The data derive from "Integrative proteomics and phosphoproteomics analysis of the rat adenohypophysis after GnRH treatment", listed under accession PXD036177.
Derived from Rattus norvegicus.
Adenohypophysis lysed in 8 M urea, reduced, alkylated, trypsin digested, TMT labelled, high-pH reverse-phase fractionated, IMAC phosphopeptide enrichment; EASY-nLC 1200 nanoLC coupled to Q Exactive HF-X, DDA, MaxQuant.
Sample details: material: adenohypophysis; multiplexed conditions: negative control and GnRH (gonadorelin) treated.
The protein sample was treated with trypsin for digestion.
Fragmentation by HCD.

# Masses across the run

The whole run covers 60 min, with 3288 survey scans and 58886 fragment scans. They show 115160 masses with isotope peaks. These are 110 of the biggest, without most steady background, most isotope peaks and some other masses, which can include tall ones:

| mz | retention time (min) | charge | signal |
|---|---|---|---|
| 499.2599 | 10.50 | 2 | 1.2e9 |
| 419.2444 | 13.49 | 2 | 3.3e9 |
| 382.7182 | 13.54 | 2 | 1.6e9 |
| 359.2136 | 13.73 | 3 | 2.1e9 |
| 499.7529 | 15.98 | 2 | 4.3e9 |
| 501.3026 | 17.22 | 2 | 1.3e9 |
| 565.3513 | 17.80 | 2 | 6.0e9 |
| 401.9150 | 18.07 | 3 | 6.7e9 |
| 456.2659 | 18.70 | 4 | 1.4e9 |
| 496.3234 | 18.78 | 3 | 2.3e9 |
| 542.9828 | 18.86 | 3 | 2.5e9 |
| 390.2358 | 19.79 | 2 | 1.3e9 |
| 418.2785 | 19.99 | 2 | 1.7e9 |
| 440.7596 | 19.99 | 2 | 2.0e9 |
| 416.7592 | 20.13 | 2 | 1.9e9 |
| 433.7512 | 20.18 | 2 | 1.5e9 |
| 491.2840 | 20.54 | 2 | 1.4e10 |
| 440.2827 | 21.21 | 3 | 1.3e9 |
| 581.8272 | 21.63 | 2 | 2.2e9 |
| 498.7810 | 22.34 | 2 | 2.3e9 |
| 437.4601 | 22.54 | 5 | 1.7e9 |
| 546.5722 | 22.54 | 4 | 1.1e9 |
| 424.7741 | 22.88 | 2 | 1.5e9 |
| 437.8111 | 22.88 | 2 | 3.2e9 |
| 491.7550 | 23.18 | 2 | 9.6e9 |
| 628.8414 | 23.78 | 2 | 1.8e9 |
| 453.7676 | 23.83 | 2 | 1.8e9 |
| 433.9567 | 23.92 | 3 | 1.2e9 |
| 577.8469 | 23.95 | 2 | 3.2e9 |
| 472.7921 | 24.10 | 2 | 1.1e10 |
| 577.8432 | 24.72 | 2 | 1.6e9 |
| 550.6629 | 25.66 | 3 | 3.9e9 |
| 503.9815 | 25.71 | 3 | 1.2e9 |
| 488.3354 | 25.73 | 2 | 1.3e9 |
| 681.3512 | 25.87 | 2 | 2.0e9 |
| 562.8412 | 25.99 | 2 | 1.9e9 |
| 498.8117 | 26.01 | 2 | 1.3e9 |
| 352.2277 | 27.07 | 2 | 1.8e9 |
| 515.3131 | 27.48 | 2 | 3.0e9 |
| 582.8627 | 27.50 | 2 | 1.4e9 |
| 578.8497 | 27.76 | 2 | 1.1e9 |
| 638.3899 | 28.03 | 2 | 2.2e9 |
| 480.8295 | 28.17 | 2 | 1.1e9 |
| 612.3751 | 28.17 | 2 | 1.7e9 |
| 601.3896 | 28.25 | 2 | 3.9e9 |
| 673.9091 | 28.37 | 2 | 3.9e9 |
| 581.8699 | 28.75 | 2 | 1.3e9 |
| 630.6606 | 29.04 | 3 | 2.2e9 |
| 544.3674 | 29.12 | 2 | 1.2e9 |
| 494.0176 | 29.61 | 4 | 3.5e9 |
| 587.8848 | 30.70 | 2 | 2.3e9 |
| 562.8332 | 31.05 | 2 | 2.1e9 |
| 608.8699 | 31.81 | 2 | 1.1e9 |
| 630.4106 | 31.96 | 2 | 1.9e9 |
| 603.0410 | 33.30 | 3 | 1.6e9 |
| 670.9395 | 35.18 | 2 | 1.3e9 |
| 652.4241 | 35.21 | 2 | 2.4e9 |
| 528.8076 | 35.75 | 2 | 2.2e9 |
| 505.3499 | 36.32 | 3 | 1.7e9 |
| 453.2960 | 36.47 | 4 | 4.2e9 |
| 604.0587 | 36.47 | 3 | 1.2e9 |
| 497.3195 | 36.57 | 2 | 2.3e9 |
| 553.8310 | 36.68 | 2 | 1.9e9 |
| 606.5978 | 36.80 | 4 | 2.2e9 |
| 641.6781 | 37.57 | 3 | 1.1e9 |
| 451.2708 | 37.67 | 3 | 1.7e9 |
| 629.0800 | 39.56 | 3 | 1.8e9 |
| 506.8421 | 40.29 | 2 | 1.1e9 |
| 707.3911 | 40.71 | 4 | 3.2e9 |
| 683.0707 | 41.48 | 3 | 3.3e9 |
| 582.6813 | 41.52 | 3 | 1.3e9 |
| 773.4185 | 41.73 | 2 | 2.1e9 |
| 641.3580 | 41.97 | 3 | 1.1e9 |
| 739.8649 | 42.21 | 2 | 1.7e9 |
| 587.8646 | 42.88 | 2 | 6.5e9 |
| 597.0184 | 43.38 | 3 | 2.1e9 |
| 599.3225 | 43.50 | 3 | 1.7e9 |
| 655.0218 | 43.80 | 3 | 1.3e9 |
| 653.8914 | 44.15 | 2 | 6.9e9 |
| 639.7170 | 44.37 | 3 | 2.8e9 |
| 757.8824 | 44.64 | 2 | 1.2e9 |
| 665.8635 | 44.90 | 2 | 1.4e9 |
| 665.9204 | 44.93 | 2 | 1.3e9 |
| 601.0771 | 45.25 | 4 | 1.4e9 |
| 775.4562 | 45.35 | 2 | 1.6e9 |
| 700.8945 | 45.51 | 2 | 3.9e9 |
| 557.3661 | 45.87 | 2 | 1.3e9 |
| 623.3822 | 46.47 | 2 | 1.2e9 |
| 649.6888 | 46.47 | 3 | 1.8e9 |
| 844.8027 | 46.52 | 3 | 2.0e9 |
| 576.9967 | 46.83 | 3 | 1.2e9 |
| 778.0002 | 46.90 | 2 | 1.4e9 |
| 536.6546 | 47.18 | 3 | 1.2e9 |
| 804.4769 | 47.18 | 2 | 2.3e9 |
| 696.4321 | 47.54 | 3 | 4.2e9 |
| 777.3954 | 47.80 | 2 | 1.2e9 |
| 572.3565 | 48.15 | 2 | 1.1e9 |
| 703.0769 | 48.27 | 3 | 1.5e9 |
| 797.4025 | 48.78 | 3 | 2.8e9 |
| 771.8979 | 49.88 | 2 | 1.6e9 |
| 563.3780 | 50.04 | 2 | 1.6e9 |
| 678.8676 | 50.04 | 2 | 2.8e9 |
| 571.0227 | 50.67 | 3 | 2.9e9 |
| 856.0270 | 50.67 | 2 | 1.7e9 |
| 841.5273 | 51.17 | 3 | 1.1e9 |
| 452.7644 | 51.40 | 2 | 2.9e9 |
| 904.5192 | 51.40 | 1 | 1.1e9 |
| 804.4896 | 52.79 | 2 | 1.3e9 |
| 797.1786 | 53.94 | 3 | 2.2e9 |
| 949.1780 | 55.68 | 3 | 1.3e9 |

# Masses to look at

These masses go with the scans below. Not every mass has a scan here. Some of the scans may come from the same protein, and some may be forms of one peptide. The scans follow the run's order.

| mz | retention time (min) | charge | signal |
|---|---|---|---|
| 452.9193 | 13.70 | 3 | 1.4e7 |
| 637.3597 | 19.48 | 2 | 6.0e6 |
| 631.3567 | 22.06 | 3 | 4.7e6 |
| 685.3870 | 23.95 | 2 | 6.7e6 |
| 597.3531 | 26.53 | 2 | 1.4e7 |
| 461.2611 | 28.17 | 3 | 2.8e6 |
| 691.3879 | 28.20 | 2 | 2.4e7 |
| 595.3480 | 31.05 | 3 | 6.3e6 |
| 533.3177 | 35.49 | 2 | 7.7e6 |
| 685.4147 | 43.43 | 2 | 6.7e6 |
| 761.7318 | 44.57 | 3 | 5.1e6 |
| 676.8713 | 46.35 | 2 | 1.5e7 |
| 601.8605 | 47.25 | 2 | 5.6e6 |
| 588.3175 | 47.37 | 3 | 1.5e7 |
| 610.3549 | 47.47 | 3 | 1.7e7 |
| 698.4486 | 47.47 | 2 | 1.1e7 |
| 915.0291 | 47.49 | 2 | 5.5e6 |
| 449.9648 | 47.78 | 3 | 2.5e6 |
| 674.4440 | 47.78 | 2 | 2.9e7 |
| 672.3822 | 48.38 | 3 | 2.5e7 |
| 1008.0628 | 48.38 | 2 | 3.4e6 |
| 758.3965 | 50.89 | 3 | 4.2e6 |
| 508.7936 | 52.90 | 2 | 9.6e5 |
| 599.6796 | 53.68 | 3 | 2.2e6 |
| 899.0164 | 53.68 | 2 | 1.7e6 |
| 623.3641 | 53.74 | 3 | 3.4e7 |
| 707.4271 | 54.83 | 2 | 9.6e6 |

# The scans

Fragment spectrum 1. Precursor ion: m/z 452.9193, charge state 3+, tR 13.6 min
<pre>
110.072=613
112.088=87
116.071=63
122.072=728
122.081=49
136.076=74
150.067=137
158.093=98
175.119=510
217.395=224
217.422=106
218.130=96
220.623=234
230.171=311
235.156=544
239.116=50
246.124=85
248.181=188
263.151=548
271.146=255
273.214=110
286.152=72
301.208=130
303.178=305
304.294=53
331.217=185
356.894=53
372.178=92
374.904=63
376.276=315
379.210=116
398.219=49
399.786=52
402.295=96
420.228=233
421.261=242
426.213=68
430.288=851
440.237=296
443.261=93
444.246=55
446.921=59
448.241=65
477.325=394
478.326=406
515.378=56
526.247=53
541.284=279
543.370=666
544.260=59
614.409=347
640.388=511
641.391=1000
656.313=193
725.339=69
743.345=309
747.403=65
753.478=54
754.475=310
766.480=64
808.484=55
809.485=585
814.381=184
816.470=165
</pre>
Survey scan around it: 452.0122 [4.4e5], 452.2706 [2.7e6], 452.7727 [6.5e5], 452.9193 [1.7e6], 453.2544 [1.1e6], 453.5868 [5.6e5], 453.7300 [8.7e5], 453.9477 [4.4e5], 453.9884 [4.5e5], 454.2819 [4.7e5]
Proposed peptide: [TMT6plex]-TVLASDTHQR
Estimated probability: 0.99
Marked peaks:
- 175.119: y1 +R
- 303.178: y2 +Q
- 440.237: y3 +H
- 220.623: y3++
- 541.284: y4 +T
- 271.146: y4++
- 656.313: y5 +D
- 743.345: y6 +S
- 372.178: y6++
- 814.381: y7 +A
- 331.217: b1 +[TMT6plex]-T
- 430.288: b2 +V
- 543.370: b3 +L
- 614.409: b4 +A
- 816.470: b6 +SD
- 158.093: y1-NH3
- 286.152: y2-NH3
- 725.339: y6-H2O
- 402.295: a2
- 515.378: a3
- 446.921: p-H2O+++
- 239.116: int(TH)
- 110.072: immonium H
- 112.088: immonium R-NH3
- 230.171: intact tag

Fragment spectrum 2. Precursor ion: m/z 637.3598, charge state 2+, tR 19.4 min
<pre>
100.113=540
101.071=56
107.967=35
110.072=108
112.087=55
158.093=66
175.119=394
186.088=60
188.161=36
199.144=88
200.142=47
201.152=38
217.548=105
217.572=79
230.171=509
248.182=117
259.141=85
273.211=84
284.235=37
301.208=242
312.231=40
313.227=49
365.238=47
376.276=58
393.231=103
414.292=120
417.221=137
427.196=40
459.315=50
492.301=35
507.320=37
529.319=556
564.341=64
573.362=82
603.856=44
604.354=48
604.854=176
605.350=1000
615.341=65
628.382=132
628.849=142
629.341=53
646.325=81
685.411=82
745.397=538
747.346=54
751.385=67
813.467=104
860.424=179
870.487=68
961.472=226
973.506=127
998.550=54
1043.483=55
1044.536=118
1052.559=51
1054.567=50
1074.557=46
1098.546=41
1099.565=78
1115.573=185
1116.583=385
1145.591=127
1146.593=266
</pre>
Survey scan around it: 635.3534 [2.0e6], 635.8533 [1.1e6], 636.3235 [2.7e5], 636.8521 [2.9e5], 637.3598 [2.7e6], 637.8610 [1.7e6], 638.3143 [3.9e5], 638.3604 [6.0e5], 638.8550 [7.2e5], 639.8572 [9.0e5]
Proposed peptide: [TMT6plex]-AIDVGQGQTR
Estimated probability: 0.99
Marked peaks:
- 175.119: y1 +R
- 646.325: y6
- 745.397: y7 +V
- 860.424: y8 +D
- 973.506: y9 +I
- 301.208: b1 +[TMT6plex]-A
- 414.292: b2 +I
- 529.319: b3 +D
- 628.382: b4 +V
- 685.411: b5 +G
- 813.467: b6 +Q
- 870.487: b7 +G
- 998.550: b8 +Q
- 158.093: y1-NH3
- 259.141: y2-NH3
- 273.211: a1
- 628.849: p-NH3++
- 101.071: immonium Q
- 112.087: immonium R-NH3
- 230.171: intact tag

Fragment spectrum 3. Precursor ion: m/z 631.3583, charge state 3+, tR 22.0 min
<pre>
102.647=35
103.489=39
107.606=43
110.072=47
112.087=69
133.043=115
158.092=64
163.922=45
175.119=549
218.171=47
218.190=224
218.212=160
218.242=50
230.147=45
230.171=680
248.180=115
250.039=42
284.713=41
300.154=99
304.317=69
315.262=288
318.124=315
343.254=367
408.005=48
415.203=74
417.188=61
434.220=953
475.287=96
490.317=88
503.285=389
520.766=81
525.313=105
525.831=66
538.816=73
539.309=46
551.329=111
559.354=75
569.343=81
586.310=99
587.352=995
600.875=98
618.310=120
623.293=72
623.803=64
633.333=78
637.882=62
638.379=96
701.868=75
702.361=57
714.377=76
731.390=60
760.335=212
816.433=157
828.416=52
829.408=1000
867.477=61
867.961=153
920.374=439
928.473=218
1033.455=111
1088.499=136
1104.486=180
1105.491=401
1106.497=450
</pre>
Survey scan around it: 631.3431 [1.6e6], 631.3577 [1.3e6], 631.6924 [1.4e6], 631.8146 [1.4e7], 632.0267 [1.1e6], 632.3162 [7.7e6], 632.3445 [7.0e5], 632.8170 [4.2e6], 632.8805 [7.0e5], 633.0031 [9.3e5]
Proposed peptide: [TMT6plex]-LC[Carbamidomethyl]DTK[TMT6plex]PNDNK[TMT6plex]
Estimated probability: 0.98
Marked peaks:
- 490.317: y2 +NK[TMT6plex]
- 816.433: y5 +PND
- 587.352: y6++ +K[TMT6plex]
- 637.882: y7++ +T
- 343.254: b1 +[TMT6plex]-L
- 503.285: b2 +C[Carbamidomethyl]
- 618.310: b3 +D
- 538.816: b5++ +TK[TMT6plex]
- 701.868: b8++ +PND
- 702.361: y4-NH3
- 315.262: a1
- 475.287: a2
- 133.043: immonium C(cam)
- 230.171: intact tag
- 638.379: y7++ M+1

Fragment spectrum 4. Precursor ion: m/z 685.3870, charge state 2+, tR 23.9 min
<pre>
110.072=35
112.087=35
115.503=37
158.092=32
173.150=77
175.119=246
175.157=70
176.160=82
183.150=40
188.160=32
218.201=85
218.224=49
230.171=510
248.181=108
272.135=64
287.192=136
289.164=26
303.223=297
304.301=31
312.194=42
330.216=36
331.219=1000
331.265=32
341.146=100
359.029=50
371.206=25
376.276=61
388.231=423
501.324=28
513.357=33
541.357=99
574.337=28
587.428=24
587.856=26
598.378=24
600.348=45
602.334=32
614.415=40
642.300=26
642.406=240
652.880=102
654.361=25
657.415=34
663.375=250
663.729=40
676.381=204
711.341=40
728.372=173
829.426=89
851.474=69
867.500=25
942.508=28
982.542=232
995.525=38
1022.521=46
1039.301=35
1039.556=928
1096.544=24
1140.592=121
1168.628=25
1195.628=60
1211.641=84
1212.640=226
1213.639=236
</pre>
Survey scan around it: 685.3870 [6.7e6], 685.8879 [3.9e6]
Proposed peptide: [TMT6plex]-TPITPQDVNR
Estimated probability: 0.99
Marked peaks:
- 175.119: y1 +R
- 289.164: y2 +N
- 388.231: y3 +V
- 728.372: y6 +PQD
- 829.426: y7 +T
- 942.508: y8 +I
- 1039.556: y9 +P
- 331.219: b1 +[TMT6plex]-T
- 541.357: b3 +PI
- 642.406: b4 +T
- 982.542: b7 +PQD
- 158.092: y1-NH3
- 272.135: y2-NH3
- 371.206: y3-NH3
- 711.341: y6-NH3
- 1022.521: y9-NH3
- 303.223: a1
- 513.357: a3
- 676.381: p-H2O++
- 312.194: int(PIT)
- 341.146: int(PQD)
- 112.087: immonium R-NH3
- 230.171: intact tag

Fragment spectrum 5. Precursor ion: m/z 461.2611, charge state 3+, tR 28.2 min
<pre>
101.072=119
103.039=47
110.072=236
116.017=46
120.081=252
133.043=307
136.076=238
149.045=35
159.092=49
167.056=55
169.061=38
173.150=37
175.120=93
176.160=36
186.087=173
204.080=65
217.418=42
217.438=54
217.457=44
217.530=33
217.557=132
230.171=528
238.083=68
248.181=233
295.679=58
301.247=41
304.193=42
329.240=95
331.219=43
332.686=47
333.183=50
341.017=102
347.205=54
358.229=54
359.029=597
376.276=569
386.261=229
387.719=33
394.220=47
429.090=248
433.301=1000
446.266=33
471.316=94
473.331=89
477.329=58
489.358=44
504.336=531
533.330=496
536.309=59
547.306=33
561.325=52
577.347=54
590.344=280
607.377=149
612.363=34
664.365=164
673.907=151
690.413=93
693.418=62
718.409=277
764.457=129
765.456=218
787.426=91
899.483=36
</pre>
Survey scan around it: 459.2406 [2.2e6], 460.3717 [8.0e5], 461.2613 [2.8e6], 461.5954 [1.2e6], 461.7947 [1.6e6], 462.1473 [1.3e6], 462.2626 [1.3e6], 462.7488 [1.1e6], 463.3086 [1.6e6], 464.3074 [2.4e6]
Proposed peptide: [TMT6plex]-VGFGQC[Carbamidomethyl]AGK[TMT6plex]
Estimated probability: 0.99
Marked peaks:
- 376.276: y1 +K[TMT6plex]
- 433.301: y2 +G
- 504.336: y3 +A
- 664.365: y4 +C[Carbamidomethyl]
- 332.686: y4++
- 329.240: b1 +[TMT6plex]-V
- 386.261: b2 +G
- 533.330: b3 +F
- 718.409: b5 +GQ
- 301.247: a1
- 690.413: a5
- 186.087: int(GQ)
- 101.072: immonium Q
- 120.081: immonium F
- 133.043: immonium C(cam)
- 230.171: intact tag

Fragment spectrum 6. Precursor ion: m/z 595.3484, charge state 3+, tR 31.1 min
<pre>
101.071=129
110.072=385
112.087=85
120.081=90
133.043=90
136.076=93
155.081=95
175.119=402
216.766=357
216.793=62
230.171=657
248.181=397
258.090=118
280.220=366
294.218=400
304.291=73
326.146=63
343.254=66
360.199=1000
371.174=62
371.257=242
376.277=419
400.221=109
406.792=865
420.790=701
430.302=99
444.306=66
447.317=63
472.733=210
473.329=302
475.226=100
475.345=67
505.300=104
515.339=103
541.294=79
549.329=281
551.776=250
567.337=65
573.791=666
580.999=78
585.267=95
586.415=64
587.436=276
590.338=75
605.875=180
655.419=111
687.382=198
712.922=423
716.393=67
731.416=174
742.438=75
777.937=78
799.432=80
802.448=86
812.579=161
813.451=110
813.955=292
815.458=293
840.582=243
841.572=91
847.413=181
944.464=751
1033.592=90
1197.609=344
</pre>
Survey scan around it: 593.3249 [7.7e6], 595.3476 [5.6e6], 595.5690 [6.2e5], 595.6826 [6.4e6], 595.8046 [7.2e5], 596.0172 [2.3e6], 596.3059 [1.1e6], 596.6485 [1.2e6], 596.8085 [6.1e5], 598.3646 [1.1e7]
Proposed peptide: [TMT6plex]-K[TMT6plex]PGVPC[Carbamidomethyl]LVDGQR
Estimated probability: 0.99
Marked peaks:
- 175.119: y1 +R
- 360.199: y3 +GQ
- 475.226: y4 +D
- 687.382: y6 +LV
- 847.413: y7 +C[Carbamidomethyl]
- 944.464: y8 +P
- 472.733: y8++
- 1197.609: y11 +PGV
- 587.436: b1 +[TMT6plex]-K[TMT6plex]
- 294.218: b1++
- 371.257: b3++ +PG
- 840.582: b4 +V
- 420.790: b4++
- 549.329: b6++ +PC[Carbamidomethyl]
- 605.875: b7++ +L
- 712.922: b9++ +VD
- 812.579: a4
- 155.081: int(PG)
- 258.090: int(PC[Carbamidomethyl])
- 371.174: int(PC[Carbamidomethyl]L)
- 101.071: immonium Q
- 112.087: immonium R-NH3
- 133.043: immonium C(cam)
- 230.171: intact tag

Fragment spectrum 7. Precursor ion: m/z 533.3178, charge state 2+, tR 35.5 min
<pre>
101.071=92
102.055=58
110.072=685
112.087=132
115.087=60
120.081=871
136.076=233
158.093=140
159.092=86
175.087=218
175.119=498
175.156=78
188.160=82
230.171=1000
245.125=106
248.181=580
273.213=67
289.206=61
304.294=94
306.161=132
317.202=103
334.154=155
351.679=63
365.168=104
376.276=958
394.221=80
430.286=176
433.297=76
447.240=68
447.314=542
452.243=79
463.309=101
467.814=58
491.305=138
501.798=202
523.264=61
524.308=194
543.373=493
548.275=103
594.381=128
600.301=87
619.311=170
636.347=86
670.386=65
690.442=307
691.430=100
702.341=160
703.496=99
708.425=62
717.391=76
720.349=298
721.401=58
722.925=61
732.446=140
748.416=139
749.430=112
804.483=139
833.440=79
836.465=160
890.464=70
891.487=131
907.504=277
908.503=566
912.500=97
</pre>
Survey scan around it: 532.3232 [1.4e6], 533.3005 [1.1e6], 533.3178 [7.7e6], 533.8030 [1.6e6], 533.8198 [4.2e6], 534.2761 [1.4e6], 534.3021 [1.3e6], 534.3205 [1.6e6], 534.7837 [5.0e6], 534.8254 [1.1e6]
Proposed peptide: [TMT6plex]-SLLFNSR
Estimated probability: 0.99
Marked peaks:
- 175.119: y1 +R
- 523.264: y4 +FNS
- 636.347: y5 +L
- 749.430: y6 +L
- 317.202: b1 +[TMT6plex]-S
- 430.286: b2 +L
- 543.373: b3 +L
- 690.442: b4 +F
- 804.483: b5 +N
- 158.093: y1-NH3
- 245.125: y2-NH3
- 289.206: a1
- 524.308: p-H2O++
- 112.087: immonium R-NH3
- 120.081: immonium F
- 230.171: intact tag

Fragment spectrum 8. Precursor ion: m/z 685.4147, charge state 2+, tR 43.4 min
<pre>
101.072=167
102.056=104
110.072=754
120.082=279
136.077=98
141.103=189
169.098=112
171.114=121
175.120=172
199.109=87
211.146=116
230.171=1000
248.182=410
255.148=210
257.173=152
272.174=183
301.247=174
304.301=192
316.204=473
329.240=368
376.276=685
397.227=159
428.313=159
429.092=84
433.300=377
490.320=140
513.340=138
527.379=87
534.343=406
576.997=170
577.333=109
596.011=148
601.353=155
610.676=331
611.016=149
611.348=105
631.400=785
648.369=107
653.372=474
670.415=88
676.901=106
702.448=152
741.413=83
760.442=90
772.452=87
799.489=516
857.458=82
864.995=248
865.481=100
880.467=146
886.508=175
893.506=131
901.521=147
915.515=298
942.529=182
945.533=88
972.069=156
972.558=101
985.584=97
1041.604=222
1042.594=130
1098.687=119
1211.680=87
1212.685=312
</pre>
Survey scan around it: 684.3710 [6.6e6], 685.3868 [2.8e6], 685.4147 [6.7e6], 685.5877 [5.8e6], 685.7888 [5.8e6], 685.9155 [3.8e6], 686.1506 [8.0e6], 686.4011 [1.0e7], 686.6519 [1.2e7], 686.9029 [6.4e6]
Proposed peptide: [TMT6plex]-VVVMNNVLPR
Estimated probability: 0.99
Marked peaks:
- 175.120: y1 +R
- 272.174: y2 +P
- 942.529: y8
- 1041.604: y9 +V
- 329.240: b1 +[TMT6plex]-V
- 428.313: b2 +V
- 527.379: b3 +V
- 772.452: b5 +MN
- 886.508: b6 +N
- 985.584: b7 +V
- 255.148: y2-NH3
- 301.247: a1
- 676.901: p-NH3++
- 230.171: intact tag

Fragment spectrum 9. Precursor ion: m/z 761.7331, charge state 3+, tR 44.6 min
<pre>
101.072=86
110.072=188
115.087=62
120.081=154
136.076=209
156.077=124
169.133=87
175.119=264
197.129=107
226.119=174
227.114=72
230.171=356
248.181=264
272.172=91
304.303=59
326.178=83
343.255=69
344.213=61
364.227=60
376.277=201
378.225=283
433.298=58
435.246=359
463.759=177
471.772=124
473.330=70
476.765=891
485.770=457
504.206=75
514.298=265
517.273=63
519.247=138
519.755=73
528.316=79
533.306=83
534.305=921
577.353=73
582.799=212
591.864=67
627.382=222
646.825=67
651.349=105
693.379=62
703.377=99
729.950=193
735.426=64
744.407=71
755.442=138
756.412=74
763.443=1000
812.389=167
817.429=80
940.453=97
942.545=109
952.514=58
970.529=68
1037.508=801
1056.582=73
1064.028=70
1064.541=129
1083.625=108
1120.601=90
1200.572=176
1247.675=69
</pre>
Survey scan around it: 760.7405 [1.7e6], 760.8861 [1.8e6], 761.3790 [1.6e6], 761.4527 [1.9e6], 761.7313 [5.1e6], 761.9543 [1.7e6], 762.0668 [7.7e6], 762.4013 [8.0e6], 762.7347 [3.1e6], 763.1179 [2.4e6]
Proposed peptide: [TMT6plex]-FHLQNTLYPQYDPVYR
Estimated probability: 0.99
Marked peaks:
- 175.119: y1 +R
- 534.305: y4 +PVY
- 812.389: y6 +YD
- 940.453: y7 +Q
- 1037.508: y8 +P
- 1200.572: y9 +Y
- 514.298: b2 +[TMT6plex]-FH
- 627.382: b3 +L
- 755.442: b4 +Q
- 378.225: b4++
- 435.246: b5++ +N
- 970.529: b6 +T
- 485.770: b6++
- 1083.625: b7 +L
- 517.273: y4-NH3
- 952.514: b6-H2O
- 476.765: b6-H2O++
- 533.306: b7-H2O++
- 169.133: int(PV-CO)
- 197.129: int(PV)
- 226.119: int(PQ)
- 101.072: immonium Q
- 110.072: immonium H
- 120.081: immonium F
- 136.076: immonium Y
- 230.171: intact tag

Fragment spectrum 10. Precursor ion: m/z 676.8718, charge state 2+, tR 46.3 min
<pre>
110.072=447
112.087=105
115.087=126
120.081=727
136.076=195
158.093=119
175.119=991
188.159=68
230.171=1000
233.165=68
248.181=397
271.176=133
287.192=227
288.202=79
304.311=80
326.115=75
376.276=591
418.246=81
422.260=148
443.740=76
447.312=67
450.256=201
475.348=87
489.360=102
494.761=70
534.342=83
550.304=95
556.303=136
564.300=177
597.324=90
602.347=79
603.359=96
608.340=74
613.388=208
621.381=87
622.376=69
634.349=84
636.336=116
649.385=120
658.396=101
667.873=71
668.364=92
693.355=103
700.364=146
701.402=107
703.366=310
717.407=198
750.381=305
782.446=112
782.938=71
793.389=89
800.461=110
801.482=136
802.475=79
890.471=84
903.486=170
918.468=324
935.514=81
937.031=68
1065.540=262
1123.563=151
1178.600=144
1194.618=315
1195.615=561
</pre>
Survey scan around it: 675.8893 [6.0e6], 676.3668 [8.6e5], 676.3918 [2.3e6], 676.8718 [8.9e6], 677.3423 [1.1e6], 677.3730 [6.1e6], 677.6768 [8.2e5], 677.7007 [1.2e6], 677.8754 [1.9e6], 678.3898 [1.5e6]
Proposed peptide: [TMT6plex]-GYWGGPAFLR
Estimated probability: 0.99
Marked peaks:
- 175.119: y1 +R
- 288.202: y2 +L
- 603.359: y5 +PAF
- 717.407: y7 +GG
- 903.486: y8 +W
- 287.192: b1 +[TMT6plex]-G
- 450.256: b2 +Y
- 636.336: b3 +W
- 693.355: b4 +G
- 750.381: b5 +G
- 918.468: b7 +PA
- 1065.540: b8 +F
- 158.093: y1-NH3
- 271.176: y2-NH3
- 418.246: y3-NH3
- 422.260: a2
- 608.340: a3
- 890.471: a7
- 668.364: p-NH3++
- 112.087: immonium R-NH3
- 120.081: immonium F
- 136.076: immonium Y
- 230.171: intact tag

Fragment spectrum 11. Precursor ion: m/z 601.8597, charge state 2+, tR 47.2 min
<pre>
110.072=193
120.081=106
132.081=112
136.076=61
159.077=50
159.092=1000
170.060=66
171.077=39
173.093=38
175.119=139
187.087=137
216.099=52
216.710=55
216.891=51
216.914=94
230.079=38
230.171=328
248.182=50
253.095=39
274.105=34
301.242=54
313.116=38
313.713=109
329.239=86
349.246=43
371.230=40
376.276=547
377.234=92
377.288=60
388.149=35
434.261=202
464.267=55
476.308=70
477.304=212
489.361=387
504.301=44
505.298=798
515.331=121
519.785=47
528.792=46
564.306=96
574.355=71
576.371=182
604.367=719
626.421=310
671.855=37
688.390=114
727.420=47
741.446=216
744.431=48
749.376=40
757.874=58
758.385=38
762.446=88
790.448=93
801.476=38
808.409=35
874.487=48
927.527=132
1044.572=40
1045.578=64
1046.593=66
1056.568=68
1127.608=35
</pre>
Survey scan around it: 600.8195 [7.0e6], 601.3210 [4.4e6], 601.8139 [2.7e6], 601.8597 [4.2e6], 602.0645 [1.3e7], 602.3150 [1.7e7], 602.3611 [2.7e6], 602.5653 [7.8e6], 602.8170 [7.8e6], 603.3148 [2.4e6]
Proposed peptide: [TMT6plex]-VFPDLLNR
Estimated probability: 0.90
Marked peaks:
- 175.119: y1 +R
- 515.331: y4 +LLN
- 727.420: y6 +PD
- 874.487: y7 +F
- 329.239: b1 +[TMT6plex]-V
- 476.308: b2 +F
- 688.390: b4 +PD
- 801.476: b5 +L
- 301.242: a1
- 120.081: immonium F
- 230.171: intact tag
Further peaks fit a co-eluting peptide: [TMT6plex]-FGAVWTGDNTAEWDHLK[TMT6plex] (4+), giving y1 376.276, b2 434.261, y2 489.361, b3 505.298, b4 604.367, y3 626.421, y4 741.446, b5 790.448, y5 927.527, y6 1056.568, y7 1127.608

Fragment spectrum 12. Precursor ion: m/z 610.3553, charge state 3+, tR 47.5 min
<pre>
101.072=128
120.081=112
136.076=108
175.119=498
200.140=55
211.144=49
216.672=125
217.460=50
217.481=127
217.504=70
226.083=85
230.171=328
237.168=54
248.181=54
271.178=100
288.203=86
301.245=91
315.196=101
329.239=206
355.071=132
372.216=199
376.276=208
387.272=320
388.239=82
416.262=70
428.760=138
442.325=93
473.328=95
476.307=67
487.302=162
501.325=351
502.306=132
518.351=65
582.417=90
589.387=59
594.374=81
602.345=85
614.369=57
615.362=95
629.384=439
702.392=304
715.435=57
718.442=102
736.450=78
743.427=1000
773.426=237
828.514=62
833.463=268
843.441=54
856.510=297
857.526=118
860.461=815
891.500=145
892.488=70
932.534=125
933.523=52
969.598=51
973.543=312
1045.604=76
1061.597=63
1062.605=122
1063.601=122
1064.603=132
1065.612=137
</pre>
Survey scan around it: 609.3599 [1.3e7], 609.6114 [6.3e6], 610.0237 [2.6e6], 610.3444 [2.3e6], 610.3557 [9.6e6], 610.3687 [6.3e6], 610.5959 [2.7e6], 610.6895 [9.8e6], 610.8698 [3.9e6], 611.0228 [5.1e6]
Proposed peptide: [TMT6plex]-ASLQNLLSASQAQLR
Estimated probability: 0.99
Marked peaks:
- 175.119: y1 +R
- 288.203: y2 +L
- 416.262: y3 +Q
- 487.302: y4 +A
- 615.362: y5 +Q
- 702.392: y6 +S
- 773.426: y7 +A
- 860.461: y8 +S
- 973.543: y9 +L
- 388.239: b2 +[TMT6plex]-AS
- 501.325: b3 +L
- 629.384: b4 +Q
- 743.427: b5 +N
- 856.510: b6 +L
- 969.598: b7 +L
- 271.178: y2-NH3
- 843.441: y8-NH3
- 473.328: a3
- 715.435: a5
- 828.514: a6
- 101.072: immonium Q
- 230.171: intact tag

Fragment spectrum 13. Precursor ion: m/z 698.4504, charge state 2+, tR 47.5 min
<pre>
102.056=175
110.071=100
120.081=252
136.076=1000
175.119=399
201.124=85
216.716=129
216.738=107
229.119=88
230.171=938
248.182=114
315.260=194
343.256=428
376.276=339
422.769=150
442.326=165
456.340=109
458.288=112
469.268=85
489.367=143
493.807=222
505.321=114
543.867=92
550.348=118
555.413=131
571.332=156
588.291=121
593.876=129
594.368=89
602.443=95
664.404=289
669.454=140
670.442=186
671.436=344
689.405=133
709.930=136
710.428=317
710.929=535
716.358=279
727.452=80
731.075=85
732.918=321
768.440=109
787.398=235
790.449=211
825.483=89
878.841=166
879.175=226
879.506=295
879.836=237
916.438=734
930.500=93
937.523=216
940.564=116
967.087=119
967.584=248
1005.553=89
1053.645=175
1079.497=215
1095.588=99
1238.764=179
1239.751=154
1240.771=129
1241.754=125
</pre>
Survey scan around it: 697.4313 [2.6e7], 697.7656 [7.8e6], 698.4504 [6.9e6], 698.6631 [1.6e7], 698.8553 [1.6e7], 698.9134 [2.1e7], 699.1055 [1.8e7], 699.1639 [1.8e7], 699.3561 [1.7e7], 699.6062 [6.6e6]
Proposed peptide: [TMT6plex]-IIVNPQTILR
Estimated probability: 0.98
Marked peaks:
- 175.119: y1 +R
- 727.452: y6
- 940.564: y8 +VN
- 1053.645: y9 +I
- 343.256: b1 +[TMT6plex]-I
- 456.340: b2 +I
- 555.413: b3 +V
- 669.454: b4 +N
- 710.428: y6-NH3
- 315.260: a1
- 230.171: intact tag

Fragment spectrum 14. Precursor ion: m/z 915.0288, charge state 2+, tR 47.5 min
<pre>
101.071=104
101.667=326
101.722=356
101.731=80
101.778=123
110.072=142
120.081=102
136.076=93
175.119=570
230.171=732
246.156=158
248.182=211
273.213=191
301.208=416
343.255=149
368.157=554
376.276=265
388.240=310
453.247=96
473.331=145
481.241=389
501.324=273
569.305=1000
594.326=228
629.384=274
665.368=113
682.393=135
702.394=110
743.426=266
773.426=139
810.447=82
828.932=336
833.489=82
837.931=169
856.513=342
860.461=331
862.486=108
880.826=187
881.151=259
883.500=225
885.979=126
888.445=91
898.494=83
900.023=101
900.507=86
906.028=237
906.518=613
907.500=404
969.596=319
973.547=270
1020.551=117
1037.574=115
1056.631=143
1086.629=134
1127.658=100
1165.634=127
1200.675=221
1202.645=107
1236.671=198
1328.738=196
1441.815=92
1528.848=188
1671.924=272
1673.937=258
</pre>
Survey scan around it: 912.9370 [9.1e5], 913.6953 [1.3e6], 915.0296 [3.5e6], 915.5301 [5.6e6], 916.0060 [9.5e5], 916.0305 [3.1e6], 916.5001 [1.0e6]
Same neutral mass as scan 12, in a different charge state and at about the same time. Shared peaks include that scan's b5, b6, b7, y1, y6, y7, y8 and y9.
Proposed peptide: [TMT6plex]-ASLQNLLSASQAQLR
Estimated probability: 0.99
Marked peaks:
- 175.119: y1 +R
- 702.394: y6
- 773.426: y7 +A
- 860.461: y8 +S
- 973.547: y9 +L
- 1086.629: y10 +L
- 1200.675: y11 +N
- 1328.738: y12 +Q
- 1441.815: y13 +L
- 1528.848: y14 +S
- 301.208: b1 +[TMT6plex]-A
- 388.240: b2 +S
- 501.324: b3 +L
- 629.384: b4 +Q
- 743.426: b5 +N
- 856.513: b6 +L
- 969.596: b7 +L
- 1056.631: b8 +S
- 1127.658: b9 +A
- 273.213: a1
- 473.331: a3
- 906.028: p-H2O++
- 906.518: p-NH3++
- 101.071: immonium Q
- 230.171: intact tag

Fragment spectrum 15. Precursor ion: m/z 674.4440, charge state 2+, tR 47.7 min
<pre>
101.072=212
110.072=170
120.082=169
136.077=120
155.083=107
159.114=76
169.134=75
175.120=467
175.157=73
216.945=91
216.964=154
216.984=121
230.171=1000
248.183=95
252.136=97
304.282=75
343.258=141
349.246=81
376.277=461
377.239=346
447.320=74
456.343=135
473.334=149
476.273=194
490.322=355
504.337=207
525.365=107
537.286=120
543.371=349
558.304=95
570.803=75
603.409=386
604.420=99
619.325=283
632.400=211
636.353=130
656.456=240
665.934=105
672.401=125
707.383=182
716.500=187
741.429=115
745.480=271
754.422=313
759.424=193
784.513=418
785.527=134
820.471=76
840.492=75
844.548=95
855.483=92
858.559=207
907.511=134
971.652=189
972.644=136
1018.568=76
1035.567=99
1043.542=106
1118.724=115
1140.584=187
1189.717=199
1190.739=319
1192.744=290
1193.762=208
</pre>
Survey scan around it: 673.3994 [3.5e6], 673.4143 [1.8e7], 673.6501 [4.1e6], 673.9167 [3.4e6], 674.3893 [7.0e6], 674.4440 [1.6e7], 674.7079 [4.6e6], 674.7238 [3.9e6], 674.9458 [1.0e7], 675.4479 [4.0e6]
Proposed peptide: [TMT6plex]-FLLLQQK[TMT6plex]
Estimated probability: 0.99
Marked peaks:
- 376.277: y1 +K[TMT6plex]
- 504.337: y2 +Q
- 632.400: y3 +Q
- 745.480: y4 +L
- 858.559: y5 +L
- 971.652: y6 +L
- 377.239: b1 +[TMT6plex]-F
- 490.322: b2 +L
- 603.409: b3 +L
- 716.500: b4 +L
- 844.548: b5 +Q
- 349.246: a1
- 665.934: p-NH3++
- 101.072: immonium Q
- 120.082: immonium F
- 230.171: intact tag
Further peaks fit a co-eluting peptide: [TMT6plex]-M[Oxidation]VPVSVQQSLAVFSQR (3+), giving y1 175.120, b2 476.273, y5 636.353, b4 672.401, y6 707.383, y7 820.471, y9 1035.567

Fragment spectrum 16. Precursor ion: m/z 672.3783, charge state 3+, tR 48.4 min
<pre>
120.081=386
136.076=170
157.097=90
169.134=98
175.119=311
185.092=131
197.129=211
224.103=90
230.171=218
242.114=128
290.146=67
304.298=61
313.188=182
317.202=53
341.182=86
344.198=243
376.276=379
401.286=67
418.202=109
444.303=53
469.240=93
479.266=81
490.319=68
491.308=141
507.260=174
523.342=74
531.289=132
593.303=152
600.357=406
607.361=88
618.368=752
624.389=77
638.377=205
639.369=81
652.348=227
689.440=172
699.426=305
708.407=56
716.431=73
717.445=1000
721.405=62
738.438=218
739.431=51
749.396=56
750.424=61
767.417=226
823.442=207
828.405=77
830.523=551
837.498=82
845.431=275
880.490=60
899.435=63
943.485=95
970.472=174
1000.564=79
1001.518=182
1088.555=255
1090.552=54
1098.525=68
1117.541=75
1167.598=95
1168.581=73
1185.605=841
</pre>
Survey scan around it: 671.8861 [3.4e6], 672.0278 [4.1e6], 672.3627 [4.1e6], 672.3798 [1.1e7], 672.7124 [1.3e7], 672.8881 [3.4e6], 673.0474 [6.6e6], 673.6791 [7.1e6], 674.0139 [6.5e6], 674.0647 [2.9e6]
Proposed peptide: [TMT6plex]-STLSVIPSGVQWIQDR
Estimated probability: 0.99
Marked peaks:
- 175.119: y1 +R
- 290.146: y2 +D
- 418.202: y3 +Q
- 531.289: y4 +I
- 845.431: y6 +QW
- 1001.518: y8 +GV
- 1088.555: y9 +S
- 1185.605: y10 +P
- 593.303: y10++
- 317.202: b1 +[TMT6plex]-S
- 618.368: b4 +TLS
- 717.445: b5 +V
- 830.523: b6 +I
- 828.405: y6-NH3
- 1167.598: y10-H2O
- 1168.581: y10-NH3
- 600.357: b4-H2O
- 699.426: b5-H2O
- 689.440: a5
- 157.097: int(GV)
- 185.092: int(PS)
- 224.103: int(PSG-H2O)
- 242.114: int(PSG)
- 341.182: int(PSGV)
- 469.240: int(PSGVQ)
- 230.171: intact tag

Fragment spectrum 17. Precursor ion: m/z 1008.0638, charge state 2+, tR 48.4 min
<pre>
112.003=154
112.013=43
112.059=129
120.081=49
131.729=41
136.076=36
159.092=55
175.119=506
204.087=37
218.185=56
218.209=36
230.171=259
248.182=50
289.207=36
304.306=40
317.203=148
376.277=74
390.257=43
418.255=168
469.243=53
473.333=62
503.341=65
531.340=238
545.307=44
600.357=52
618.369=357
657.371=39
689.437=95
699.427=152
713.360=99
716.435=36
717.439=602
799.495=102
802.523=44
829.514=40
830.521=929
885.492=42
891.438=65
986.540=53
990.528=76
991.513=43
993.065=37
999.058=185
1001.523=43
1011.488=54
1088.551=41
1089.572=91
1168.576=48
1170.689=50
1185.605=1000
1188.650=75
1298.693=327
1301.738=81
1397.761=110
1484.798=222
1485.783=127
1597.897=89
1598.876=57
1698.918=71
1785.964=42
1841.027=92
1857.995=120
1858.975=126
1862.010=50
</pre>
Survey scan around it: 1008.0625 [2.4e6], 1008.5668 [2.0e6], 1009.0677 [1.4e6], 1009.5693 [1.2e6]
Same neutral mass as scan 16, in a different charge state and at about the same time. The peaks in common include scan 16's b1, b4, b5, b6, y1, y8, y9 and y10.
Proposed peptide: [TMT6plex]-STLSVIPSGVQWIQDR
Estimated probability: 0.99
Marked peaks:
- 175.119: y1 +R
- 1001.523: y8
- 1088.551: y9 +S
- 1185.605: y10 +P
- 1298.693: y11 +I
- 1397.761: y12 +V
- 1484.798: y13 +S
- 1698.918: y15 +TL
- 317.203: b1 +[TMT6plex]-S
- 418.255: b2 +T
- 531.340: b3 +L
- 618.369: b4 +S
- 717.439: b5 +V
- 830.521: b6 +I
- 1170.689: b10
- 1597.897: b13 +QWI
- 1841.027: b15 +QD
- 1168.576: y10-NH3
- 600.357: b4-H2O
- 699.427: b5-H2O
- 289.207: a1
- 390.257: a2
- 503.341: a3
- 802.523: a6
- 999.058: p-H2O++
- 469.243: int(PSGVQ)
- 159.092: immonium W
- 230.171: intact tag

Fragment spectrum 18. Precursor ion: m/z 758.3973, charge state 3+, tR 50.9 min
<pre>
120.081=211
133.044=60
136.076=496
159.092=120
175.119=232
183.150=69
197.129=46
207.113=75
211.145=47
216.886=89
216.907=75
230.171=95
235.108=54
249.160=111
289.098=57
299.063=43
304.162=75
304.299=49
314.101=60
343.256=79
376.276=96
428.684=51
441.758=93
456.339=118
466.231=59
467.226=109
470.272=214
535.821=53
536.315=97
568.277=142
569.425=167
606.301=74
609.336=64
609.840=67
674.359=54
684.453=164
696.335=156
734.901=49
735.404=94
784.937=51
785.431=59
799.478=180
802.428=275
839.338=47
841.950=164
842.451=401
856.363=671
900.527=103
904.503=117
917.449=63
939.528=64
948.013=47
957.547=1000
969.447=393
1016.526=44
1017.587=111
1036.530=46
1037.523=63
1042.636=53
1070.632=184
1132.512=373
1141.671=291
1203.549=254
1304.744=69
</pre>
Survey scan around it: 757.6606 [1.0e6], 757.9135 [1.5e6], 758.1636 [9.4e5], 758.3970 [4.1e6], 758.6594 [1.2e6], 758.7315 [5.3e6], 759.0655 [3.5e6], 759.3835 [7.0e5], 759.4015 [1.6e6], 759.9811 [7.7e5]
Proposed peptide: [TMT6plex]-ILLDDTGLAYIC[Carbamidomethyl]QTYER
Estimated probability: 0.99
Marked peaks:
- 175.119: y1 +R
- 304.162: y2 +E
- 467.226: y3 +Y
- 568.277: y4 +T
- 696.335: y5 +Q
- 856.363: y6 +C[Carbamidomethyl]
- 428.684: y6++
- 969.447: y7 +I
- 1132.512: y8 +Y
- 1203.549: y9 +A
- 343.256: b1 +[TMT6plex]-I
- 456.339: b2 +L
- 569.425: b3 +L
- 684.453: b4 +D
- 799.478: b5 +D
- 900.527: b6 +T
- 957.547: b7 +G
- 1070.632: b8 +L
- 1141.671: b9 +A
- 1304.744: b10 +Y
- 839.338: y6-NH3
- 1042.636: a8
- 207.113: int(AY-CO)
- 235.108: int(AY)
- 289.098: int(C[Carbamidomethyl]Q)
- 133.044: immonium C(cam)
- 136.076: immonium Y
- 230.171: intact tag
Further peaks fit a co-eluting peptide: [TMT6plex]-DELSPASSGNAVYDFFIGR (3+), giving b4 674.359, b6 842.451, y7 917.449, y8 1016.526

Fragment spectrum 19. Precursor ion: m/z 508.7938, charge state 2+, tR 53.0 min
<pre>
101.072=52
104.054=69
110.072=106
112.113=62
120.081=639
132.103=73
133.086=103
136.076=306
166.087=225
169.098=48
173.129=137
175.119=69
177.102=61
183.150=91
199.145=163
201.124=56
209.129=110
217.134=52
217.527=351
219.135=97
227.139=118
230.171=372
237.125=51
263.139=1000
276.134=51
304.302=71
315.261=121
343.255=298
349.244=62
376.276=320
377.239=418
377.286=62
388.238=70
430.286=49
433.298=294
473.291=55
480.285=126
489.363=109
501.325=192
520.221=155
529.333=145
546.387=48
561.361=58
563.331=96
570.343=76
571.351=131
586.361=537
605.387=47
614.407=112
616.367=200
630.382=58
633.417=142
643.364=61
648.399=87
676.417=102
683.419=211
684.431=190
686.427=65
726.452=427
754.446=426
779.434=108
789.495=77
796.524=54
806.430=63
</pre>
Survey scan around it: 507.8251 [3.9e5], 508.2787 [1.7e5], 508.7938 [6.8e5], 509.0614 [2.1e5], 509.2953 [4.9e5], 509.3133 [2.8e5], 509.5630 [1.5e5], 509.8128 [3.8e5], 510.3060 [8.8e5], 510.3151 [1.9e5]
Proposed peptide: [TMT6plex]-IWGPAPF
Estimated probability: 0.98
Marked peaks:
- 166.087: y1 +F
- 263.139: y2 +P
- 343.255: b1 +[TMT6plex]-I
- 529.333: b2 +W
- 586.361: b3 +G
- 754.446: b5 +PA
- 315.261: a1
- 726.452: a5
- 120.081: immonium F
- 230.171: intact tag

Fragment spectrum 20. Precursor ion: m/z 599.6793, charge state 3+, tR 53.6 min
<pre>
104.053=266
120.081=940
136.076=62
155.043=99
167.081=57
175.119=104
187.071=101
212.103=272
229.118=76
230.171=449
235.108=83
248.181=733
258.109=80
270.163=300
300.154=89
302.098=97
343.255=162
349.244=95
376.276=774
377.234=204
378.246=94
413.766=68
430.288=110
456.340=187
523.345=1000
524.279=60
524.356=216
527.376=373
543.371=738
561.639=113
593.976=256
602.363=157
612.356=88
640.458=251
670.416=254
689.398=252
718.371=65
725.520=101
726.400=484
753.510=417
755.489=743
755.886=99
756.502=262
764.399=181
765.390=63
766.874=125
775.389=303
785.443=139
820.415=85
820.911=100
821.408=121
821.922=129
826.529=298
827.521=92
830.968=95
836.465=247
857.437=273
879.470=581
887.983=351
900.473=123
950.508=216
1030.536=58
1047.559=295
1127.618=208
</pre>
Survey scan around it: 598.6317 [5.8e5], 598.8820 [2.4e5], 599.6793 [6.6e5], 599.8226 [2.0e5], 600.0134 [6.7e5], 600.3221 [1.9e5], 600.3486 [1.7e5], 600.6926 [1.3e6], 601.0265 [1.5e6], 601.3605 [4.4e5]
Proposed peptide: [TMT6plex]-LIALDAADDFFK[TMT6plex]
Estimated probability: 0.99
Marked peaks:
- 376.276: y1 +K[TMT6plex]
- 523.345: y2 +F
- 670.416: y3 +F
- 785.443: y4 +D
- 900.473: y5 +D
- 343.255: b1 +[TMT6plex]-L
- 456.340: b2 +I
- 527.376: b3 +A
- 640.458: b4 +L
- 755.489: b5 +D
- 826.529: b6 +A
- 1127.618: b9 +ADD
- 258.109: int(DAA)
- 300.154: int(ALD)
- 302.098: int(ADD)
- 120.081: immonium F
- 230.171: intact tag

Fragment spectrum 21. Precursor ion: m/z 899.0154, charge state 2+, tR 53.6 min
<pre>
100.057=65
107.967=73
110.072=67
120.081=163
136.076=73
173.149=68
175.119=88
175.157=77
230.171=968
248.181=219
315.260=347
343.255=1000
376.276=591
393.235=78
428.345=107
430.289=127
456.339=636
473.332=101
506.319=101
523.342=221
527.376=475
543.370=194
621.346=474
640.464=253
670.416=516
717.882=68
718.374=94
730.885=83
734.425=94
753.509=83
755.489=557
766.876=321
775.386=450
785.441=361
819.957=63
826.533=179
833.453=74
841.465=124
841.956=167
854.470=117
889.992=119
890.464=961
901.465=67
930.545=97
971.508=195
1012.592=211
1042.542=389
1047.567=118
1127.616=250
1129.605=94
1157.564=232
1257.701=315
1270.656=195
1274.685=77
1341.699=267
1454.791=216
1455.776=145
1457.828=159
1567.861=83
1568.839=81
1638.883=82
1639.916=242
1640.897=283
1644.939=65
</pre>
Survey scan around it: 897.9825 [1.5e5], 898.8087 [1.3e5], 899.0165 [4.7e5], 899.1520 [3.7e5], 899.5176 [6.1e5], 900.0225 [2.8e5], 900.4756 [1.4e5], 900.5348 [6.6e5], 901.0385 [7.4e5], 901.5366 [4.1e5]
Same neutral mass as scan 20, in a different charge state and at about the same time. Recurring here: scan 20's b4, b5, b6, b9, y1, y2, y3 and y4.
Proposed peptide: [TMT6plex]-LIALDAADDFFK[TMT6plex]
Estimated probability: 0.99
Marked peaks:
- 376.276: y1 +K[TMT6plex]
- 523.342: y2 +F
- 670.416: y3 +F
- 785.441: y4 +D
- 971.508: y6 +AD
- 1042.542: y7 +A
- 1157.564: y8 +D
- 1270.656: y9 +L
- 1341.699: y10 +A
- 1454.791: y11 +I
- 343.255: b1 +[TMT6plex]-L
- 456.339: b2 +I
- 527.376: b3 +A
- 640.464: b4 +L
- 755.489: b5 +D
- 826.533: b6 +A
- 1012.592: b8 +AD
- 1127.616: b9 +D
- 1274.685: b10 +F
- 506.319: y2-NH3
- 315.260: a1
- 428.345: a2
- 120.081: immonium F
- 230.171: intact tag

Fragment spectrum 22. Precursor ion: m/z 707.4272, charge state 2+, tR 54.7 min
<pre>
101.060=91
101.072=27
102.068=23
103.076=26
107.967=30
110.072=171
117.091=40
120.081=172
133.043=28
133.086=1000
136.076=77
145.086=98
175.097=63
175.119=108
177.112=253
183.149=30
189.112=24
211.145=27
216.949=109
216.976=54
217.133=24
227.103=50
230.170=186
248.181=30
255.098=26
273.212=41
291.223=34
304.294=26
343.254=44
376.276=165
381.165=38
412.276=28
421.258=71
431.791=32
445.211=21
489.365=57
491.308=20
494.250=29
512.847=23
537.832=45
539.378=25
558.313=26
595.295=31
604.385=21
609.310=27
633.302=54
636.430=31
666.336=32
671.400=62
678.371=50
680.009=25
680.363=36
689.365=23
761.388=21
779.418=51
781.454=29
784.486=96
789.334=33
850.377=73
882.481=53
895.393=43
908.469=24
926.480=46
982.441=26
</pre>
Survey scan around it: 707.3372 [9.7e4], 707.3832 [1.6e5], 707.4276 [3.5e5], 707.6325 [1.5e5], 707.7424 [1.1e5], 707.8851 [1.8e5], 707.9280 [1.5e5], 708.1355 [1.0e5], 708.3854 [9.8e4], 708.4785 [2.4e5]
Proposed peptide: none found

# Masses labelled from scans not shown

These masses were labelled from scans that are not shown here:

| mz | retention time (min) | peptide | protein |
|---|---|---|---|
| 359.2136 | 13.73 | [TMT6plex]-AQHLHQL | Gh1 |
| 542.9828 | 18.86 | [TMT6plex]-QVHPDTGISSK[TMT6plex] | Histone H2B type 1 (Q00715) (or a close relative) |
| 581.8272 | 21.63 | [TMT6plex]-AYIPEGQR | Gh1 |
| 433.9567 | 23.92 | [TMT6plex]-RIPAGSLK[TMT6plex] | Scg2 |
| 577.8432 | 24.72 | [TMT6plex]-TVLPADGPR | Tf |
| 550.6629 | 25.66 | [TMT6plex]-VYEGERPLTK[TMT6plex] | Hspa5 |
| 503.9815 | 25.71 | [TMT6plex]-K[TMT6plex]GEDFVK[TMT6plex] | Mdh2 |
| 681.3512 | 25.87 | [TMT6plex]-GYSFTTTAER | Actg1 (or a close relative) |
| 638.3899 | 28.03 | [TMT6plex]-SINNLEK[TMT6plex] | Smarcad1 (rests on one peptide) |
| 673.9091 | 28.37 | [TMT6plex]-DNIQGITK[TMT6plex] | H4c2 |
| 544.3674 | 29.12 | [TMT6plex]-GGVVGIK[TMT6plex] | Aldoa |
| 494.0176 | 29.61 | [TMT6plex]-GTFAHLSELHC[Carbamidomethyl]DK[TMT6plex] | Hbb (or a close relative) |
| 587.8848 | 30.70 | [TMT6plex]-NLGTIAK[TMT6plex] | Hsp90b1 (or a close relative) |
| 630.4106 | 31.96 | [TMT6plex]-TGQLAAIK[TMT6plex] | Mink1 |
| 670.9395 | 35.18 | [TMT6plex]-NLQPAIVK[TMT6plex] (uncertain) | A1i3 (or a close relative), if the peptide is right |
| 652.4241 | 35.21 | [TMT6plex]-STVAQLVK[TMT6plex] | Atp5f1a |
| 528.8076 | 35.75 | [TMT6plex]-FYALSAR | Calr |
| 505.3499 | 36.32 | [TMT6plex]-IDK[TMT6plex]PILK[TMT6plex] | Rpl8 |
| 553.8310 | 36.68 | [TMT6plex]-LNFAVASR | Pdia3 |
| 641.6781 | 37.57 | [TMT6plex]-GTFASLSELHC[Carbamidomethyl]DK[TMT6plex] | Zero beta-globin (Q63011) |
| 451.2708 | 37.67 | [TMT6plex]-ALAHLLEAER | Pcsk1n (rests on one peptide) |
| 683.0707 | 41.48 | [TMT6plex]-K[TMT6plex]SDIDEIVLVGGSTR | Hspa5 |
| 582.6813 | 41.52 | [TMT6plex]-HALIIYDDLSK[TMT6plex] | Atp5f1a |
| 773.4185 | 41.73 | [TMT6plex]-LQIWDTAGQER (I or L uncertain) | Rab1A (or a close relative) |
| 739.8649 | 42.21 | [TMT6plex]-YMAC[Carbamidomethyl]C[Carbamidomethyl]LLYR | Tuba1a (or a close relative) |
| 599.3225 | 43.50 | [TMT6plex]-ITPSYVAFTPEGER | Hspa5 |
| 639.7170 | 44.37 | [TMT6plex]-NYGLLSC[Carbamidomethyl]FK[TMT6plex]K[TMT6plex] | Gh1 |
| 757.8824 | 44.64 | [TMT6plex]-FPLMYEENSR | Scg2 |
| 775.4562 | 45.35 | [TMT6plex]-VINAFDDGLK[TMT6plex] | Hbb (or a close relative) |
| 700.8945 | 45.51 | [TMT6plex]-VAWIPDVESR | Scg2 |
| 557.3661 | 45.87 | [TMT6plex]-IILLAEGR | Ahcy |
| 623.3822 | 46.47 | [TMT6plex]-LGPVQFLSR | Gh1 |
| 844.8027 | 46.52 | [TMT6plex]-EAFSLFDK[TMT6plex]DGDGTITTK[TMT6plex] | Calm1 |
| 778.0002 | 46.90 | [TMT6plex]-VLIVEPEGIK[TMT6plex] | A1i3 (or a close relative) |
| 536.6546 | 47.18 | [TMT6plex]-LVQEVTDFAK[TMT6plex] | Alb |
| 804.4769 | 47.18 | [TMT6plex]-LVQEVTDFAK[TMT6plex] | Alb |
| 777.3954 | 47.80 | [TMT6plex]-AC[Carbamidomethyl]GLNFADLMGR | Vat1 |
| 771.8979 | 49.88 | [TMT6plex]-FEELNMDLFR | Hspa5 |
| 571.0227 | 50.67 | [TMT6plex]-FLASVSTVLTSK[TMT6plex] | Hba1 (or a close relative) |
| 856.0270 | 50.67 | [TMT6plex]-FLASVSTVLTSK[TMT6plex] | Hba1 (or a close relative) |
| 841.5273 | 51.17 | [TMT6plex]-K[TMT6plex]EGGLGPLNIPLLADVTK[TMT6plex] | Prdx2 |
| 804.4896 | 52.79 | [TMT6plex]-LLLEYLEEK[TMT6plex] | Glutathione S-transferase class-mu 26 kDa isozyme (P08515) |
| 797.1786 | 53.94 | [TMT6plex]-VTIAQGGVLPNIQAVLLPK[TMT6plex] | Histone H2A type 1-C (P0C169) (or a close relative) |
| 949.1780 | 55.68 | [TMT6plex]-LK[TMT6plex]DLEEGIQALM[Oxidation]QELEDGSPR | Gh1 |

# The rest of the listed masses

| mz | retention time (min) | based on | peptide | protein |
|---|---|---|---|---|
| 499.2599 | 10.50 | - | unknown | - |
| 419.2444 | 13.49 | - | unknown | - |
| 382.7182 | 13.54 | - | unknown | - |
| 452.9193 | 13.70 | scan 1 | [TMT6plex]-TVLASDTHQR | Wdr26 |
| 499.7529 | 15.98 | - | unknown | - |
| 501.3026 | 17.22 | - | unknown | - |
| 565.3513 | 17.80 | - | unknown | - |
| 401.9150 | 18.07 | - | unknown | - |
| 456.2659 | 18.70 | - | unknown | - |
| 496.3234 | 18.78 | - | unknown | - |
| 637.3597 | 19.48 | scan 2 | [TMT6plex]-AIDVGQGQTR | Fah |
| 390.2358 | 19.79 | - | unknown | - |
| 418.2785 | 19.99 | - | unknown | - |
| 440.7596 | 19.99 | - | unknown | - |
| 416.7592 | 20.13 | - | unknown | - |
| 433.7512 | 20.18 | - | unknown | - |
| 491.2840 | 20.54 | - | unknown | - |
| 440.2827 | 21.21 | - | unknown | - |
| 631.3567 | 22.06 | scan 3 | [TMT6plex]-LC[Carbamidomethyl]DTK[TMT6plex]PNDNK[TMT6plex] | Nipbl |
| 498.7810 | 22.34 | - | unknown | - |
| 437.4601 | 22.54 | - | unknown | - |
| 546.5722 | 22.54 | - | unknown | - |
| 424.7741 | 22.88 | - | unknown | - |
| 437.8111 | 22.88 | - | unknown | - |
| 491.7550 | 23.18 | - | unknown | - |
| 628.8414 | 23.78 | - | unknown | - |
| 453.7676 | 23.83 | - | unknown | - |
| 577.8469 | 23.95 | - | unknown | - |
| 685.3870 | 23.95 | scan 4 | [TMT6plex]-TPITPQDVNR | Nipbl |
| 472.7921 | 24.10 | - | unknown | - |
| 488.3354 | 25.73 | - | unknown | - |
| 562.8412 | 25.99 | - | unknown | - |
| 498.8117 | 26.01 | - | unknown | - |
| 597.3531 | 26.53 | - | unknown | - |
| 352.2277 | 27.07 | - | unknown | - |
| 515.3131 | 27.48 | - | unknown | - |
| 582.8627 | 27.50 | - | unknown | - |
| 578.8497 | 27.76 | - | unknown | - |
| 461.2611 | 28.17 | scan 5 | [TMT6plex]-VGFGQC[Carbamidomethyl]AGK[TMT6plex] | Fah |
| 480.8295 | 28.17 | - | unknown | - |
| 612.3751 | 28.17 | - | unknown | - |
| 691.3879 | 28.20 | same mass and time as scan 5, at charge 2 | [TMT6plex]-VGFGQC[Carbamidomethyl]AGK[TMT6plex] | Fah |
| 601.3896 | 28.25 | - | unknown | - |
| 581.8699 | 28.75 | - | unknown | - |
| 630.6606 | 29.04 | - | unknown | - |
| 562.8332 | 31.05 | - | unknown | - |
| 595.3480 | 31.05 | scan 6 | [TMT6plex]-K[TMT6plex]PGVPC[Carbamidomethyl]LVDGQR | Mreg |
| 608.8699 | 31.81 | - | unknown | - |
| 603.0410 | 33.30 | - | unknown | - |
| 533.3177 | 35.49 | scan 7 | [TMT6plex]-SLLFNSR | Nipbl |
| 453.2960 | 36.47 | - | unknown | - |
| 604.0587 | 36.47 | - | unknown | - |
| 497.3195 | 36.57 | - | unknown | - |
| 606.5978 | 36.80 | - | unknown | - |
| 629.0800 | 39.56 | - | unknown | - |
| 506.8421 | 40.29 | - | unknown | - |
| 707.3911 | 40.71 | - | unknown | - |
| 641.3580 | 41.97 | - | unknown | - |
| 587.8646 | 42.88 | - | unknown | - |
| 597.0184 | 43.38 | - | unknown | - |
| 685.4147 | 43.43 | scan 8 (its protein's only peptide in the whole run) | [TMT6plex]-VVVMNNVLPR | Pip5k1c (rests on one peptide) |
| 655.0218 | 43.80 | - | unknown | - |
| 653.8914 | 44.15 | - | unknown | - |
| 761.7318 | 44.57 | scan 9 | [TMT6plex]-FHLQNTLYPQYDPVYR | Nipbl |
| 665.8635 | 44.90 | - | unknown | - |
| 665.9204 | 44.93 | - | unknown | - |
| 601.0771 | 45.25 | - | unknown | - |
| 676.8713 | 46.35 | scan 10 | [TMT6plex]-GYWGGPAFLR | Sqor |
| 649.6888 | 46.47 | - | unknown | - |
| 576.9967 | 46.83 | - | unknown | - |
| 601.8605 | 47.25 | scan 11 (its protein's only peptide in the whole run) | [TMT6plex]-VFPDLLNR | Magee1 (rests on one peptide) |
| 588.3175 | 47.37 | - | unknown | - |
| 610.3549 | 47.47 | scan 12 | [TMT6plex]-ASLQNLLSASQAQLR | Fah |
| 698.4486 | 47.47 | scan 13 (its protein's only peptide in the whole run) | [TMT6plex]-IIVNPQTILR | Mrpl21 (rests on one peptide) |
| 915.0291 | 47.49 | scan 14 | [TMT6plex]-ASLQNLLSASQAQLR | Fah |
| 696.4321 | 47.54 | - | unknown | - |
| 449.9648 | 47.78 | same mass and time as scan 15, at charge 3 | [TMT6plex]-FLLLQQK[TMT6plex] | Wdr26 |
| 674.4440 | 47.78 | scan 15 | [TMT6plex]-FLLLQQK[TMT6plex] | Wdr26 |
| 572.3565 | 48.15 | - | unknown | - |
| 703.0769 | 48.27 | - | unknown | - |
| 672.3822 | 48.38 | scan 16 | [TMT6plex]-STLSVIPSGVQWIQDR | Sqor |
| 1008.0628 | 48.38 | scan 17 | [TMT6plex]-STLSVIPSGVQWIQDR | Sqor |
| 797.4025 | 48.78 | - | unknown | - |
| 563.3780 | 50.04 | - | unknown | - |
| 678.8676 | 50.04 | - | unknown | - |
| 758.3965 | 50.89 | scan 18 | [TMT6plex]-ILLDDTGLAYIC[Carbamidomethyl]QTYER | Cnot9 |
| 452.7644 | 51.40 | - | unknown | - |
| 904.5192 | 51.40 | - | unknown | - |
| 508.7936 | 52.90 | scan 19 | [TMT6plex]-IWGPAPF | Wdr26 |
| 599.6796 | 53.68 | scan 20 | [TMT6plex]-LIALDAADDFFK[TMT6plex] | Mreg |
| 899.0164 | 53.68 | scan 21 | [TMT6plex]-LIALDAADDFFK[TMT6plex] | Mreg |
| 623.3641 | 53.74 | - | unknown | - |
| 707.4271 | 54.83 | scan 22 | unknown | - |

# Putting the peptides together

- Scans 1, 15 and 19: 3 peptides of WD repeat-containing protein 26 (Wdr26, F1LTR1). These scans cover residues 66-72, 352-361 and 493-499 of its 514 residues.
- Scans 2, 5, 12 and 14: 3 peptides of Fumarylacetoacetase (Fah, P25093). These scans cover residues 83-97, 372-381 and 403-411 of its 419 residues.
- Scans 3, 4, 7 and 9: 4 peptides of Nipped-B protein (Nipbl, A0A0G2K0J4). These scans cover residues 39-45, 403-412, 678-687 and 1336-1351 of its 2798 residues.
- Scans 6, 20 and 21: 2 peptides of Melanoregulin (Mreg, D4A9U9). These scans cover residues 173-184 and 193-204 of its 214 residues.
- Scans 10, 16 and 17: 2 peptides of Sulfide:quinone oxidoreductase, mitochondrial (Sqor, A0A9K3Y7D1). These scans cover residues 102-117 and 433-442 of its 450 residues.